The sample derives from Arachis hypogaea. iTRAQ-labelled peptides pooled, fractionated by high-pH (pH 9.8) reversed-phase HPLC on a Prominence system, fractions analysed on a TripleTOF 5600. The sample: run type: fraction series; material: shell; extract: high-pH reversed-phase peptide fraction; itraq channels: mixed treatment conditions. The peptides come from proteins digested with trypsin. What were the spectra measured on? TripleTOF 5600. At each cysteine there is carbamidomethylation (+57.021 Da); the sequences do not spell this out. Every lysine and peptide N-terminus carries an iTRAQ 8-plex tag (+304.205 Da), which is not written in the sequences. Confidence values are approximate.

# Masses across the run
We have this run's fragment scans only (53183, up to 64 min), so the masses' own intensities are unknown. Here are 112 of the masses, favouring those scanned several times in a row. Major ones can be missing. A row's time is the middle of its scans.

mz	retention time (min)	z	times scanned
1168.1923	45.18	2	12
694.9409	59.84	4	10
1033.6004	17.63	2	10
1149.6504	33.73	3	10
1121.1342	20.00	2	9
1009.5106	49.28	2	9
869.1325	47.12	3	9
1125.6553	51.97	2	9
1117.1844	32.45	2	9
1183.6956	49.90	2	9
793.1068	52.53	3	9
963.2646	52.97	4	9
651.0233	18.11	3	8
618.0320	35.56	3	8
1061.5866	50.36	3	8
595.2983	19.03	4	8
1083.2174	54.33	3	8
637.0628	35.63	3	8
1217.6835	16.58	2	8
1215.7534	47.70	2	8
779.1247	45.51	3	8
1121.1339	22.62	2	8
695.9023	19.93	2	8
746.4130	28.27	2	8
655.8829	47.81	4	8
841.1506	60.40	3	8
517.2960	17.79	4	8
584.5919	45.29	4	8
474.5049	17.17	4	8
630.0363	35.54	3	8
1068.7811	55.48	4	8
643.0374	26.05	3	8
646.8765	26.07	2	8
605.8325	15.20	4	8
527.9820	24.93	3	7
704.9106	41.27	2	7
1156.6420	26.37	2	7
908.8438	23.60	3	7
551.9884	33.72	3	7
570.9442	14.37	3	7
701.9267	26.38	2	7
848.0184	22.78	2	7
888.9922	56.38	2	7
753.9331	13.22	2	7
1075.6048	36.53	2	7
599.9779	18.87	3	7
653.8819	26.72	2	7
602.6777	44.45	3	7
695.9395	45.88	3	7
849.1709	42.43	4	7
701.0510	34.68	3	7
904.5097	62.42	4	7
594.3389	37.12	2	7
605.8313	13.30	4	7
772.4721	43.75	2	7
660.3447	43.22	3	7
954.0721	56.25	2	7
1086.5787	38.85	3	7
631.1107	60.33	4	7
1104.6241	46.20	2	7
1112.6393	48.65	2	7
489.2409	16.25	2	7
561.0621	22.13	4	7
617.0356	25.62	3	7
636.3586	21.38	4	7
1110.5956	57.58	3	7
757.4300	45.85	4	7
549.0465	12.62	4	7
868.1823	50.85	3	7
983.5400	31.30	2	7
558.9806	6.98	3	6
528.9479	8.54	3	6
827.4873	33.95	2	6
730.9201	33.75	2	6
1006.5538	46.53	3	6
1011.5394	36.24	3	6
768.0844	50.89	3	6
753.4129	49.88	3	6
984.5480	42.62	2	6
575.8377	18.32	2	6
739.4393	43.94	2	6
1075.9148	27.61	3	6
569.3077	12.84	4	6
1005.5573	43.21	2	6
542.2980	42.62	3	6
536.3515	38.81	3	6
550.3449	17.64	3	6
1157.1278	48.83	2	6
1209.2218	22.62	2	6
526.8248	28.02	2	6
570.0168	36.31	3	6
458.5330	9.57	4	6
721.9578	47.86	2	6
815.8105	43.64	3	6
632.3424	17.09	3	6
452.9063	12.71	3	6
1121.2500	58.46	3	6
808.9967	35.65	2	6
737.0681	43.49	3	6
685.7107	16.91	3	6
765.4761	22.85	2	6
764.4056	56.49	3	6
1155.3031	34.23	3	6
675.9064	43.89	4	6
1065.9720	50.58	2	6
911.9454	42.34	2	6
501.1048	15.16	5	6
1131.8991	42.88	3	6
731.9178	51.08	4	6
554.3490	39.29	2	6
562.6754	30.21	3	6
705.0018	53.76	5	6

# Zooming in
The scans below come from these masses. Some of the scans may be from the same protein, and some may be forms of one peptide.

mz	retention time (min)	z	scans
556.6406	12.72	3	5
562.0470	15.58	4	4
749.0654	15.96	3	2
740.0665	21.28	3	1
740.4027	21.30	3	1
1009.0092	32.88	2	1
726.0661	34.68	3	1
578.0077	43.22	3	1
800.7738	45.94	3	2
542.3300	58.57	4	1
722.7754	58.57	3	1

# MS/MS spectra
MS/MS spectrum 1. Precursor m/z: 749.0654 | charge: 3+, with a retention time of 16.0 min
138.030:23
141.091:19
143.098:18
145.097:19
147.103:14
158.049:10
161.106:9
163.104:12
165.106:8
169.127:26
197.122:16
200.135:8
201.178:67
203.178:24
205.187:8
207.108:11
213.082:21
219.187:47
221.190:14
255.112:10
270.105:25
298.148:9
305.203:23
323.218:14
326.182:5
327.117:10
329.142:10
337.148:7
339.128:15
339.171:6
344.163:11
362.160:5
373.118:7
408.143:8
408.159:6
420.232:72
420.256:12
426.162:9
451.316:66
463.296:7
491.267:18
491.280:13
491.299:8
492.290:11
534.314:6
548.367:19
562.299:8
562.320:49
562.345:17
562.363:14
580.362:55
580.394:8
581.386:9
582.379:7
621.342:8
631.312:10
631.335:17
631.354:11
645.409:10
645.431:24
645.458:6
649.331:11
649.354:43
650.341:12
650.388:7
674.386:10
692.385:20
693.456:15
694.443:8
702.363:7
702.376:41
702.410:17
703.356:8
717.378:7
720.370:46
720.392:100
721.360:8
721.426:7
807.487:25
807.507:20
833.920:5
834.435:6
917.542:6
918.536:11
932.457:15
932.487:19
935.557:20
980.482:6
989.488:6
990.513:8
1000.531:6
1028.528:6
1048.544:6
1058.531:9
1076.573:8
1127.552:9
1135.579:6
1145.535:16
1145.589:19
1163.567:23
Peptide call: DAASAPDGSSFQNLEK
Posterior probability: 99%
Protein: Glycosyltransferase (Ahy_A06g030590, A0A445CWL7)
Peak assignments:
m/z 451.316: y1
m/z 580.362: y2
m/z 693.456: y3
m/z 807.487: y4
m/z 935.557: y5
m/z 420.232: b1
m/z 491.280: b2
m/z 562.320: b3
m/z 649.354: b4
m/z 720.392: b5
m/z 932.457: b7
m/z 989.488: b8
m/z 1163.567: b10
m/z 562.345: y2-H2O
m/z 917.542: y5-H2O
m/z 918.536: y5-NH3
m/z 833.920: y13-NH3(2+)
m/z 631.335: b4-H2O
m/z 702.376: b5-H2O
m/z 1058.531: b9-H2O
m/z 1145.535: b10-H2O
m/z 534.314: a3

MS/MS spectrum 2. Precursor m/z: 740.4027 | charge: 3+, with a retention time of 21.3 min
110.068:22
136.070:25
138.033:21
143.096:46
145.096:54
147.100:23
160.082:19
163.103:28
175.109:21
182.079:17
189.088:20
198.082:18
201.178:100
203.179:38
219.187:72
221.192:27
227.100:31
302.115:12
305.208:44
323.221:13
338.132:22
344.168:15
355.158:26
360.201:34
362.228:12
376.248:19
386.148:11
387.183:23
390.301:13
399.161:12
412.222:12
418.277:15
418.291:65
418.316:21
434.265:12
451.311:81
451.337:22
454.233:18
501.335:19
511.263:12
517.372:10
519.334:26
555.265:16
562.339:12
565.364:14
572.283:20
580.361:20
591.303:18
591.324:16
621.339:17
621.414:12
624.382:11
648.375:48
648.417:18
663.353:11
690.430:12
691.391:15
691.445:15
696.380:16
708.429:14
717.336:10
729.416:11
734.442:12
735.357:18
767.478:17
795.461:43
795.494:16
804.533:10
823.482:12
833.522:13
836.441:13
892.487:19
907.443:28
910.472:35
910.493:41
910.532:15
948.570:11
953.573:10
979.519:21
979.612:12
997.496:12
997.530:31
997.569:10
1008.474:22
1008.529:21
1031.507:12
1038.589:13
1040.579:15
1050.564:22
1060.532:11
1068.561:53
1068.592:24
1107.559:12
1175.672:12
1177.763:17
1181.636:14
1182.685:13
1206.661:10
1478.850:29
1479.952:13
Peptide call: ITEFN(deam)SALQSDQEK
Posterior probability: 99%
Protein: Phospholipase A-2-activating protein (Ahy_B03g068150, A0A445A8S8)
Peak assignments:
m/z 451.311: y1
m/z 580.361: y2
m/z 708.429: y3
m/z 412.222: y4(2+)
m/z 418.291: b1
m/z 648.375: b3
m/z 795.461: b4
m/z 910.472: b5
m/z 997.530: b6
m/z 1068.561: b7
m/z 1181.636: b8
m/z 691.391: y3-NH3
m/z 511.263: y6-NH3(2+)
m/z 501.335: b2-H2O
m/z 892.487: b5-H2O
m/z 979.519: b6-H2O
m/z 390.301: a1

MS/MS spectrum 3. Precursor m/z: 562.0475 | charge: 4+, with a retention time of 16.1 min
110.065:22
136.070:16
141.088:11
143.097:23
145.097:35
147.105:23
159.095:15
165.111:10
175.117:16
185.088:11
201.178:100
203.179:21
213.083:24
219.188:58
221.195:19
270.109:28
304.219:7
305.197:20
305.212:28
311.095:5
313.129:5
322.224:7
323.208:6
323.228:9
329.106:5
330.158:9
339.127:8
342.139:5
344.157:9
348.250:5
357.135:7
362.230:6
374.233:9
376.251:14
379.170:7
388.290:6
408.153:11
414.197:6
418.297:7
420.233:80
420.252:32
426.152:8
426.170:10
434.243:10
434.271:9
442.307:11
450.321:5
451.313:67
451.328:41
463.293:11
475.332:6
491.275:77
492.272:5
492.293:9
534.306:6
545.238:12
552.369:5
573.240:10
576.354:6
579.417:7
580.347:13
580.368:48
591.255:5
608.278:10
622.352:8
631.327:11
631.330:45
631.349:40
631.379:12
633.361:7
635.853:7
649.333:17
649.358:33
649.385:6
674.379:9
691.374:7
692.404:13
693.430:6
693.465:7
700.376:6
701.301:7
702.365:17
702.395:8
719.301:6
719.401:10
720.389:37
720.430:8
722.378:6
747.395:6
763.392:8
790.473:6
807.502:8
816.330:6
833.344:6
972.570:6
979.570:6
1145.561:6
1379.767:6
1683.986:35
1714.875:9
Same neutral mass as scan 1, in a different charge state and at about the same time. Recurring here: that scan's b1, b2, b4, b5, y1, y2 and y4.
Peptide call: DAASAPDGSSFQNLEK
Posterior probability: 90%
Protein: Glycosyltransferase (Ahy_A06g030590, A0A445CWL7)
Peak assignments:
m/z 451.313: y1
m/z 580.368: y2
m/z 807.502: y4
m/z 763.392: y11(2+)
m/z 420.233: b1
m/z 491.275: b2
m/z 649.358: b4
m/z 720.389: b5
m/z 790.473: y4-NH3
m/z 631.330: b4-H2O
m/z 702.365: b5-H2O
m/z 270.109: internal PDG
m/z 305.212: cleaved tag

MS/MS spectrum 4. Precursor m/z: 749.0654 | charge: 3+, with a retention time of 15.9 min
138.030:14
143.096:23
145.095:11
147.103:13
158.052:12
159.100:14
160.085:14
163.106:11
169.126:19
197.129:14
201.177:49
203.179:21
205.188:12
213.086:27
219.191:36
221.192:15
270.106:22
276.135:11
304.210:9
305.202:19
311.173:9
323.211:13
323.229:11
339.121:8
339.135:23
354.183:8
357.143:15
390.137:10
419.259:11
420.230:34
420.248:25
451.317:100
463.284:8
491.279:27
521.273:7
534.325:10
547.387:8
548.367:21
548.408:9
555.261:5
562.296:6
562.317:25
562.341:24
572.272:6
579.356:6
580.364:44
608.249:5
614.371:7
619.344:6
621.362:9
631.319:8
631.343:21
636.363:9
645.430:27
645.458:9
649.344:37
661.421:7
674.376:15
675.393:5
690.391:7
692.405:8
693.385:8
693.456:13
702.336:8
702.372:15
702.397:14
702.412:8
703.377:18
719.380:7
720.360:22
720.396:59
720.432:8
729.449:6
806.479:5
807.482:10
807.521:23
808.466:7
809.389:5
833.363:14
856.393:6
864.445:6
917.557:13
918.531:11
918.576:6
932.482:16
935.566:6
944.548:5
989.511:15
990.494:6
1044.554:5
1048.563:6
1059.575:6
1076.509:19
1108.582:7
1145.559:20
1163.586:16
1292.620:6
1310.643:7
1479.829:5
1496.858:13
Same precursor as scan 1 and at about the same time. Recurring here: scan 1's b2, b3, b4, b5, y1, y2, y3 and y4.
Peptide call: DAASAPDGSSFQNLEK
Posterior probability: 99%
Protein: Glycosyltransferase (Ahy_A06g030590, A0A445CWL7)
Peak assignments:
m/z 451.317: y1
m/z 580.364: y2
m/z 693.456: y3
m/z 807.482: y4
m/z 420.248: b1
m/z 491.279: b2
m/z 562.317: b3
m/z 649.344: b4
m/z 720.396: b5
m/z 1076.509: b9
m/z 562.341: y2-H2O
m/z 918.531: y5-NH3
m/z 631.343: b4-H2O
m/z 702.372: b5-H2O
m/z 1145.559: b10-H2O
m/z 1292.620: b11-H2O
m/z 463.284: a2
m/z 534.325: a3
m/z 357.143: internal PDGS

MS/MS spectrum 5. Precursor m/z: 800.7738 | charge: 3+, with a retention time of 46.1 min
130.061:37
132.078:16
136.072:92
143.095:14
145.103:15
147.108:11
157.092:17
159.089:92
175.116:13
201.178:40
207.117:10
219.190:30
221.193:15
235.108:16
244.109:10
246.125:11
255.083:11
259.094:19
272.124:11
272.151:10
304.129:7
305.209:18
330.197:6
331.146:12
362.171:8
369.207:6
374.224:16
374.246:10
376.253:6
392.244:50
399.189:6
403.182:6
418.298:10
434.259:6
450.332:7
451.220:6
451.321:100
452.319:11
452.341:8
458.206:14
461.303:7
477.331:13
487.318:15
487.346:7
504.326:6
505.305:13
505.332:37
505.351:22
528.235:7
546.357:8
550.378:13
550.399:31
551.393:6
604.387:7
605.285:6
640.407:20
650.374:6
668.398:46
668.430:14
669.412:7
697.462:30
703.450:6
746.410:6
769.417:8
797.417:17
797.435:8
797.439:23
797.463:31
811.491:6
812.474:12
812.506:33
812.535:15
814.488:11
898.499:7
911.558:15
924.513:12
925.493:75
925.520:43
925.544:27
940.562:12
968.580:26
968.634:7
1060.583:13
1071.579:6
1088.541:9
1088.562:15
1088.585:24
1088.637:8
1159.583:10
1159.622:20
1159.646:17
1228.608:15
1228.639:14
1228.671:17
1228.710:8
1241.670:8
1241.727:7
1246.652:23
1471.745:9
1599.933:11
Peptide call: SLYEQYASWGVDFVK
Posterior probability: 99%
Protein: Alpha-galactosidase (Ahy_B10g101837, A0A444X0K5)
Peak assignments:
m/z 451.321: y1
m/z 550.378: y2
m/z 697.462: y3
m/z 812.474: y4
m/z 911.558: y5
m/z 968.580: y6
m/z 1241.670: y8
m/z 392.244: b1
m/z 505.332: b2
m/z 668.398: b3
m/z 797.435: b4
m/z 925.493: b5
m/z 1088.562: b6
m/z 1159.583: b7
m/z 487.318: b2-H2O
m/z 650.374: b3-H2O
m/z 1228.608: b8-H2O
m/z 1471.745: b10-H2O
m/z 477.331: a2
m/z 640.407: a3
m/z 272.124: internal GVD
m/z 362.171: internal VDF
m/z 458.206: internal WGVD

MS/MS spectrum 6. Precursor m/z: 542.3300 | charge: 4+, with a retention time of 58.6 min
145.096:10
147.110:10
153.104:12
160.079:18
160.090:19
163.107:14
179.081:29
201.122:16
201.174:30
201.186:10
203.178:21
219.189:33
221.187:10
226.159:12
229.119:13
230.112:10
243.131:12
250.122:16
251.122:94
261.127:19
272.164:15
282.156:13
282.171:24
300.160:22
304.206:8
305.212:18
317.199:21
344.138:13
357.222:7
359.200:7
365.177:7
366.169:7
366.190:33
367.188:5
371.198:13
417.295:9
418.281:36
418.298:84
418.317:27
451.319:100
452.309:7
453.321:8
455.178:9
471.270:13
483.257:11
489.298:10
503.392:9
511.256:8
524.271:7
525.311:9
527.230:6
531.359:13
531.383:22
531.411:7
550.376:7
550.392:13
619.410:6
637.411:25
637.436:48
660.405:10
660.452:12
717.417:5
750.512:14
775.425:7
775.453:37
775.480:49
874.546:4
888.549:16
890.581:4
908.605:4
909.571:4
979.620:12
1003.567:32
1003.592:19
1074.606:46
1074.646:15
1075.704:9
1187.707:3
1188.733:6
Peptide call: LLEDLDALAGTISVK
Posterior probability: 99%
Protein: HotDog ACOT-type domain-containing protein (Ahy_B04g073565, A0A444ZQQ0)
Peak assignments:
m/z 451.319: y1
m/z 226.159: y1(2+)
m/z 550.392: y2
m/z 637.411: y3
m/z 750.512: y4
m/z 979.620: y7
m/z 418.298: b1
m/z 531.383: b2
m/z 775.453: b4
m/z 888.549: b5
m/z 1003.567: b6
m/z 1074.606: b7
m/z 1187.707: b8
m/z 619.410: y3-H2O
m/z 890.581: y6-H2O
m/z 503.392: a2
m/z 272.164: internal GTI
m/z 371.198: internal DALA
m/z 305.212: cleaved tag

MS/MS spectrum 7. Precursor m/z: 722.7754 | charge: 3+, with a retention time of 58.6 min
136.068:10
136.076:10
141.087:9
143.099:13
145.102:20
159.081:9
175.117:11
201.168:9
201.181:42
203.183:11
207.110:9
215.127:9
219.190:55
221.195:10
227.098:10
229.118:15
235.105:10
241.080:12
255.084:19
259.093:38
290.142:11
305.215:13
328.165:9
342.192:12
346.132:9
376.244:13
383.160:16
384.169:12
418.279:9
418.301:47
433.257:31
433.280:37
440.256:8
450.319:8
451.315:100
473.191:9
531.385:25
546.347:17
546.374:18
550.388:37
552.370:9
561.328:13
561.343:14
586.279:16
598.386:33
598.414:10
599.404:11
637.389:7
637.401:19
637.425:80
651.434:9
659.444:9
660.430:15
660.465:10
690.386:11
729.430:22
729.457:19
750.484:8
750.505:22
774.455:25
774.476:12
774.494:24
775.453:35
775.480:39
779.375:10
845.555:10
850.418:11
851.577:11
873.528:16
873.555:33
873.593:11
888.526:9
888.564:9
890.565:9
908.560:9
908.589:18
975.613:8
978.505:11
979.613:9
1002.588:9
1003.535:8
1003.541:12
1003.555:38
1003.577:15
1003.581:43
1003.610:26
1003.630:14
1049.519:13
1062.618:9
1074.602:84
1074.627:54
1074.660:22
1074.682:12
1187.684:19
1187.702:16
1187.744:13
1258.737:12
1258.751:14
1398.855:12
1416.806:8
Same neutral mass as scan 6, in a different charge state and at about the same time. Recurring here: scan 6's b6, b7, b8, y1, y2, y3, y4 and y7.
Peptide call: LLEDLDALAGTISVK
Posterior probability: 99%
Protein: HotDog ACOT-type domain-containing protein (Ahy_B04g073565, A0A444ZQQ0)
Peak assignments:
m/z 451.315: y1
m/z 550.388: y2
m/z 637.425: y3
m/z 750.505: y4
m/z 908.560: y6
m/z 979.613: y7
m/z 418.301: b1
m/z 531.385: b2
m/z 660.430: b3
m/z 775.453: b4
m/z 888.526: b5
m/z 1003.555: b6
m/z 1074.602: b7
m/z 1187.684: b8
m/z 1258.737: b9
m/z 1416.806: b11
m/z 890.565: y6-H2O
m/z 1074.682: y8-H2O
m/z 473.191: internal EDLD
m/z 305.215: cleaved tag

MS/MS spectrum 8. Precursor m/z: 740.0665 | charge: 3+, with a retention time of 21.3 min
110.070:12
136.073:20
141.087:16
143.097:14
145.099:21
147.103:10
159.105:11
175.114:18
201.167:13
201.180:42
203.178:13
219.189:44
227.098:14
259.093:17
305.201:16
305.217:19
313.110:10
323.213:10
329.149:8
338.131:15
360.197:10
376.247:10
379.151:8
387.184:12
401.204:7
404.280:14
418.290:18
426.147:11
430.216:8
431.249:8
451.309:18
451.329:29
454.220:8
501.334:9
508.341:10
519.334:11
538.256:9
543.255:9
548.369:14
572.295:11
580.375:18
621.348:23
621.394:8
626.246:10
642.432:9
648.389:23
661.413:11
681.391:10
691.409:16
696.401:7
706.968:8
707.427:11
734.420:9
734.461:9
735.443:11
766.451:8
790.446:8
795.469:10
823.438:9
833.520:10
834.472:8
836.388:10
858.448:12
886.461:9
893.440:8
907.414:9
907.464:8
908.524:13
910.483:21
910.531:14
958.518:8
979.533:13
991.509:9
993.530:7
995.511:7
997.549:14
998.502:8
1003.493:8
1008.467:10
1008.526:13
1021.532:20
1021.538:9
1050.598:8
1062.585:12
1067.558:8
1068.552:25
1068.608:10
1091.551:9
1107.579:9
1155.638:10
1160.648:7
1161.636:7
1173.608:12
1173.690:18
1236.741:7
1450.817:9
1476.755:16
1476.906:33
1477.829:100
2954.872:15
Against scan 2, the neutral mass is about 1.01 Da lighter. The peaks in common include scan 2's b1, b3, b4 and y1. Shifted by that mass: that scan's b7 to 1067.558.
Peptide call: ITEFNSALQSDQEK
Posterior probability: 90%
Protein: Phospholipase A-2-activating protein (Ahy_B03g068150, A0A445A8S8)
Peak assignments:
m/z 451.309: y1
m/z 823.438: y4
m/z 910.483: y5
m/z 418.290: b1
m/z 519.334: b2
m/z 648.389: b3
m/z 795.469: b4
m/z 1067.558: b7
m/z 893.440: y5-NH3
m/z 501.334: b2-H2O

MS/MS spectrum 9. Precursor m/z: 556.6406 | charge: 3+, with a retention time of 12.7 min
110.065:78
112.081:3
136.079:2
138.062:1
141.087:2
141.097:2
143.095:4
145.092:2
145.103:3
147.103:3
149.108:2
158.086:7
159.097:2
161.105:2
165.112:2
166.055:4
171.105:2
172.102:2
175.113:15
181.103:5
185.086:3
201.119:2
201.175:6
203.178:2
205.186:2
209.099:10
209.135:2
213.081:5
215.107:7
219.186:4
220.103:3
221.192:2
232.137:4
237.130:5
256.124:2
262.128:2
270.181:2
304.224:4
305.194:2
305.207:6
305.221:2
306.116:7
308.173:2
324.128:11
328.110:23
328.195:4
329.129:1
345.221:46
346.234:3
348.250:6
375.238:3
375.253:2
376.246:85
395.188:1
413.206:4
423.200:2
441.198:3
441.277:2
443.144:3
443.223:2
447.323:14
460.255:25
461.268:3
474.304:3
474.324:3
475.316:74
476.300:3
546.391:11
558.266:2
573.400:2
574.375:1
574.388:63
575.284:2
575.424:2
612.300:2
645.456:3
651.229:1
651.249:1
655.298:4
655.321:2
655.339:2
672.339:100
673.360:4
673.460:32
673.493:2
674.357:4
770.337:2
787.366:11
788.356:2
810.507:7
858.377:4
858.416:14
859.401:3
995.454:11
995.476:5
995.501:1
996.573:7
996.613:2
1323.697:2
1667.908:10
Peptide call: AVVVHADPDDLGR
Posterior probability: 99%
Protein: Superoxide dismutase [Cu-Zn] (Ahy_A10g047122, A0A445B1R6)
Peak assignments:
m/z 232.137: y2
m/z 345.221: y3
m/z 460.255: y4
m/z 575.284: y5
m/z 672.339: y6
m/z 787.366: y7
m/z 995.454: y9
m/z 376.246: b1
m/z 475.316: b2
m/z 574.388: b3
m/z 673.460: b4
m/z 810.507: b5
m/z 441.277: b6(2+)
m/z 996.573: b7
m/z 1323.697: b10
m/z 328.195: y3-NH3
m/z 443.223: y4-NH3
m/z 655.298: y6-NH3
m/z 770.337: y7-NH3
m/z 348.250: a1
m/z 447.323: a2
m/z 546.391: a3
m/z 645.456: a4
m/z 1667.908: p
m/z 308.173: internal VHA
m/z 324.128: internal HAD
m/z 423.200: internal VHAD
m/z 441.198: internal PDDL
m/z 443.144: internal DPDD

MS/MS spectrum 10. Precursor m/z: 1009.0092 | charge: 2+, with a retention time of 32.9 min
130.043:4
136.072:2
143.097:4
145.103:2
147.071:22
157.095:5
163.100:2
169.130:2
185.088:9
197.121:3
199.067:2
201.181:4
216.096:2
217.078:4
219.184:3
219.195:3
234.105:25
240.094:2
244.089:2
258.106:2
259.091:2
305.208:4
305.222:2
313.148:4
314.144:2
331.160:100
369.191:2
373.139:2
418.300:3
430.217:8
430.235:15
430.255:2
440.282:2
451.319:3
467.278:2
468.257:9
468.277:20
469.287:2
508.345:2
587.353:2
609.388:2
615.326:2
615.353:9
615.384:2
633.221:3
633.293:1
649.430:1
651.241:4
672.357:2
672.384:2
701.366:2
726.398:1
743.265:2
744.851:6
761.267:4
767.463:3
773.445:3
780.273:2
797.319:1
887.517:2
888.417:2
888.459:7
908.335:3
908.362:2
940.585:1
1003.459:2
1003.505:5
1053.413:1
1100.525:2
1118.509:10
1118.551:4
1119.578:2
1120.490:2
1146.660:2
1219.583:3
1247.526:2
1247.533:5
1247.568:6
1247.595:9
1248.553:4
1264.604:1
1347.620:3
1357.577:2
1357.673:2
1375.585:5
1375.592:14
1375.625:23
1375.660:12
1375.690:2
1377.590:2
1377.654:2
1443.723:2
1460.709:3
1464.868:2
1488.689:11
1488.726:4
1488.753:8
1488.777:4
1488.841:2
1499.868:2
Peptide call: YFGTDDDEQLVVPSQ
Posterior probability: 99%
Protein: uridine/cytidine kinase (Ahy_B01g052006, A0A445ANH8)
Peak assignments:
m/z 234.105: y2
m/z 331.160: y3
m/z 430.235: y4
m/z 468.277: b1
m/z 615.353: b2
m/z 672.357: b3
m/z 1003.459: b6
m/z 1118.509: b7
m/z 1247.533: b8
m/z 1375.592: b9
m/z 1488.689: b10
m/z 216.096: y2-H2O
m/z 217.078: y2-NH3
m/z 313.148: y3-H2O
m/z 1357.577: b9-H2O
m/z 440.282: a1
m/z 587.353: a2
m/z 258.106: internal EQ

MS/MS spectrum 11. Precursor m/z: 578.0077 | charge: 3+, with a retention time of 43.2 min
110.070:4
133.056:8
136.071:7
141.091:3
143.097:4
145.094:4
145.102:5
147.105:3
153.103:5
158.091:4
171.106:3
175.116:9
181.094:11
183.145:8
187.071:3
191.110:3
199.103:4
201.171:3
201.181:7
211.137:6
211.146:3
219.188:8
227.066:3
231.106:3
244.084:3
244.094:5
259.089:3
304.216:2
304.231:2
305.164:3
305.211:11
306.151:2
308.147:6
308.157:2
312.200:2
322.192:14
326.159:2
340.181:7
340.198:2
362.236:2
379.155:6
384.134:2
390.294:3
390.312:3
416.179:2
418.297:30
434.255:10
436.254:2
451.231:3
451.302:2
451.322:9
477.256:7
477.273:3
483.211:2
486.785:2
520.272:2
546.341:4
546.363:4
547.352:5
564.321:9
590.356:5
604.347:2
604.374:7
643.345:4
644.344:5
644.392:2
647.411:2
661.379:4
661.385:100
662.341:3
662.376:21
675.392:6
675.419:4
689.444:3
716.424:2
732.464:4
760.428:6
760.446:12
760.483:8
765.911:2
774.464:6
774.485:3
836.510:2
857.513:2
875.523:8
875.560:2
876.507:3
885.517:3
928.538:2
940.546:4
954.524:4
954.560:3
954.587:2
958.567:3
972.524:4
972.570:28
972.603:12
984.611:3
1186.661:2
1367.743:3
Peptide call: LQDVPTLPLEFR
Posterior probability: 99%
Protein: ABC-type xenobiotic transporter (Ahy_A04g020807, A0A445DIM0)
Peak assignments:
m/z 175.116: y1
m/z 322.192: y2
m/z 451.231: y3
m/z 564.321: y4
m/z 661.379: y5
m/z 774.464: y6
m/z 875.523: y7
m/z 972.570: y8
m/z 486.785: y8(2+)
m/z 1186.661: y10
m/z 418.297: b1
m/z 546.363: b2
m/z 661.385: b3
m/z 760.446: b4
m/z 857.513: b5
m/z 958.567: b6
m/z 158.091: y1-NH3
m/z 305.164: y2-NH3
m/z 644.344: y5-NH3
m/z 954.560: y8-H2O
m/z 940.546: b6-H2O
m/z 390.312: a1
m/z 732.464: a4
m/z 211.146: internal LP
m/z 244.094: internal QD

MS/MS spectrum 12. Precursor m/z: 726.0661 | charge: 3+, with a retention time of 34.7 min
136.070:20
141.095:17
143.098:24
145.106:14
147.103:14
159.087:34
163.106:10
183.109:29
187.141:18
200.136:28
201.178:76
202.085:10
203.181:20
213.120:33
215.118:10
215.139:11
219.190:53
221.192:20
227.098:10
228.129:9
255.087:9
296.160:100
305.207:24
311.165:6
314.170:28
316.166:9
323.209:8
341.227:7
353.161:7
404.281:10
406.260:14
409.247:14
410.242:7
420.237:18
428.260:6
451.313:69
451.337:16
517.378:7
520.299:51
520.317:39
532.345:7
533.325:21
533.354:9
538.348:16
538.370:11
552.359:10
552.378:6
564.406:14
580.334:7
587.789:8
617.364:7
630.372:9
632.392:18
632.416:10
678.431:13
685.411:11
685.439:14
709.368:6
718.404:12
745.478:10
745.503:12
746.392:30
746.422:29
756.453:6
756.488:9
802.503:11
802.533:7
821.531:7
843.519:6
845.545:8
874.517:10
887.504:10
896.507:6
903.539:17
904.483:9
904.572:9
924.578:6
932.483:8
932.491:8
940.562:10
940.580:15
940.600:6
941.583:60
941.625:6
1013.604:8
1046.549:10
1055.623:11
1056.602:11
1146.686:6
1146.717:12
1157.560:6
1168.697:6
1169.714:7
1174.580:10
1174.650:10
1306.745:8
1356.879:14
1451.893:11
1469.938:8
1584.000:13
Peptide call: TNPEWNQVFAFSK
Posterior probability: 99%
Protein: C2 domain-containing protein (Ahy_A02g007528, A0A445ECN7)
Peak assignments:
m/z 451.313: y1
m/z 538.348: y2
m/z 685.411: y3
m/z 756.453: y4
m/z 903.539: y5
m/z 406.260: b1
m/z 520.299: b2
m/z 617.364: b3
m/z 746.392: b4
m/z 932.483: b5
m/z 1174.580: b7
m/z 1157.560: b7-NH3
m/z 718.404: a4
m/z 904.483: a5

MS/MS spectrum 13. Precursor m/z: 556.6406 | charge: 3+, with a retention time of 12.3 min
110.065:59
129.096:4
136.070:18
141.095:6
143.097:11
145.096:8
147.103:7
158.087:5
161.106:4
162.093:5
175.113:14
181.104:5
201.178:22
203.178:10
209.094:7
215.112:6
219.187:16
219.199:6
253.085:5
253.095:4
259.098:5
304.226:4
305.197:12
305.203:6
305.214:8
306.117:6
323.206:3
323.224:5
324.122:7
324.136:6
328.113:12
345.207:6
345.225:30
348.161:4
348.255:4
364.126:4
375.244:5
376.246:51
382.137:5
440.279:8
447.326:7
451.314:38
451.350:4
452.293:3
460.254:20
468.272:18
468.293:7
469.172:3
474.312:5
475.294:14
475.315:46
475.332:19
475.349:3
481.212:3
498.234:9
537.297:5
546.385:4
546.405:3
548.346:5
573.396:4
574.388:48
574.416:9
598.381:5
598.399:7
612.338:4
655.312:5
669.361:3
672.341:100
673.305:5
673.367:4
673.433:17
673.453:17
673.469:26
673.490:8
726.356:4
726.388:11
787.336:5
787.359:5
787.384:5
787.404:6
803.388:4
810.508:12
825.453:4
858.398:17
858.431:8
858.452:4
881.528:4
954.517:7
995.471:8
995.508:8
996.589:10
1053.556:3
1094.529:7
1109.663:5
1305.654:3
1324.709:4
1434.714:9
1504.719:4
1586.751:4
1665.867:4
The same precursor as scan 9 and at about the same time. Recurring here: scan 9's b4, b5, b7, y3, y4, y6, y7 and y9.
Peptide call: AVVVHADPDDLGR
Posterior probability: 99%
Protein: Superoxide dismutase [Cu-Zn] (Ahy_A10g047122, A0A445B1R6)
Peak assignments:
m/z 345.225: y3
m/z 460.254: y4
m/z 672.341: y6
m/z 787.359: y7
m/z 858.398: y8
m/z 995.471: y9
m/z 498.234: y9(2+)
m/z 1094.529: y10
m/z 376.246: b1
m/z 475.315: b2
m/z 574.388: b3
m/z 673.453: b4
m/z 810.508: b5
m/z 996.589: b7
m/z 215.112: y2-NH3
m/z 655.312: y6-NH3
m/z 1305.654: b10-H2O
m/z 348.255: a1
m/z 447.326: a2
m/z 546.385: a3
m/z 328.113: internal DPD
m/z 305.214: cleaved tag

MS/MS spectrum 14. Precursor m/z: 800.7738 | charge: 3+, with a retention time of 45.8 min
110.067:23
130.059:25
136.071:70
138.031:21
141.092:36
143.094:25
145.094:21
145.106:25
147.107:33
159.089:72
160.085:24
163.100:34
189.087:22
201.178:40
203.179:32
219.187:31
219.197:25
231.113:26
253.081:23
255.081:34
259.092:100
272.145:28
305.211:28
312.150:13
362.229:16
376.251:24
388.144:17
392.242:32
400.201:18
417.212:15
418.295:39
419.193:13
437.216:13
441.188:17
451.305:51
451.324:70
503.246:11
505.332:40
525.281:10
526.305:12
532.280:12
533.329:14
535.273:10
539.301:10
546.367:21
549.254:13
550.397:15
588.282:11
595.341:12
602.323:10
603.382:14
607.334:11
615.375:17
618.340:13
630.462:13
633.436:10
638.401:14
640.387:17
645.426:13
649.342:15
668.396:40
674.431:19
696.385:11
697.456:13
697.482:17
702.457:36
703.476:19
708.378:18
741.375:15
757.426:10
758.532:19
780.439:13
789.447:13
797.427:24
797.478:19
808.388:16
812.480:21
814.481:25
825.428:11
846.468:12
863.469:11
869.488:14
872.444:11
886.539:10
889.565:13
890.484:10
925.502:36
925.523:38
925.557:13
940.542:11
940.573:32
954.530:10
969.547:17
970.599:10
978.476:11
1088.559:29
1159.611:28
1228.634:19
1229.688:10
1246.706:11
Same precursor as scan 5 and at about the same time. Recurring here: scan 5's b2, b3, b4, b5, b6, y1, y3 and y4.
Peptide call: SLYEQYASWGVDFVK
Posterior probability: 99%
Protein: Alpha-galactosidase (Ahy_B10g101837, A0A444X0K5)
Peak assignments:
m/z 451.324: y1
m/z 550.397: y2
m/z 697.456: y3
m/z 812.480: y4
m/z 392.242: b1
m/z 505.332: b2
m/z 668.396: b3
m/z 797.427: b4
m/z 925.502: b5
m/z 1088.559: b6
m/z 1159.611: b7
m/z 1228.634: b8-H2O
m/z 640.387: a3
m/z 419.193: internal GVDF
m/z 159.089: imm. W

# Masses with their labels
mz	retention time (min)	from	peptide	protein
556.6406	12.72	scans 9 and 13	AVVVHADPDDLGR	Superoxide dismutase [Cu-Zn] (A0A445B1R6)
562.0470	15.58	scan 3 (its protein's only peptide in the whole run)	DAASAPDGSSFQNLEK	Glycosyltransferase (A0A445CWL7) (rests on one peptide)
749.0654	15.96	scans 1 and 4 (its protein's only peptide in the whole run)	DAASAPDGSSFQNLEK	Glycosyltransferase (A0A445CWL7) (rests on one peptide)
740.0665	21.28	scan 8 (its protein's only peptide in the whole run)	ITEFNSALQSDQEK	Phospholipase A-2-activating protein (A0A445A8S8) (rests on one peptide)
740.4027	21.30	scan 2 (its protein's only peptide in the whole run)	ITEFN(deam)SALQSDQEK	Phospholipase A-2-activating protein (A0A445A8S8) (rests on one peptide)
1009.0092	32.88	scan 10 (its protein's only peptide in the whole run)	YFGTDDDEQLVVPSQ	uridine/cytidine kinase (A0A445ANH8) (rests on one peptide)
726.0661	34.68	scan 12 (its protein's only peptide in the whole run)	TNPEWNQVFAFSK	C2 domain-containing protein (A0A445ECN7) (rests on one peptide)
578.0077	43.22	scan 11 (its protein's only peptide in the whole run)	LQDVPTLPLEFR	ABC-type xenobiotic transporter (A0A445DIM0) (rests on one peptide)
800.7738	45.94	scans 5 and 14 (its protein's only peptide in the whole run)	SLYEQYASWGVDFVK	Alpha-galactosidase (A0A444X0K5) (rests on one peptide)
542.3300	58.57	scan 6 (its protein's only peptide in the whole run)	LLEDLDALAGTISVK	HotDog ACOT-type domain-containing protein (A0A444ZQQ0) (rests on one peptide)
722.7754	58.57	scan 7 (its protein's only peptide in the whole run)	LLEDLDALAGTISVK	HotDog ACOT-type domain-containing protein (A0A444ZQQ0) (rests on one peptide)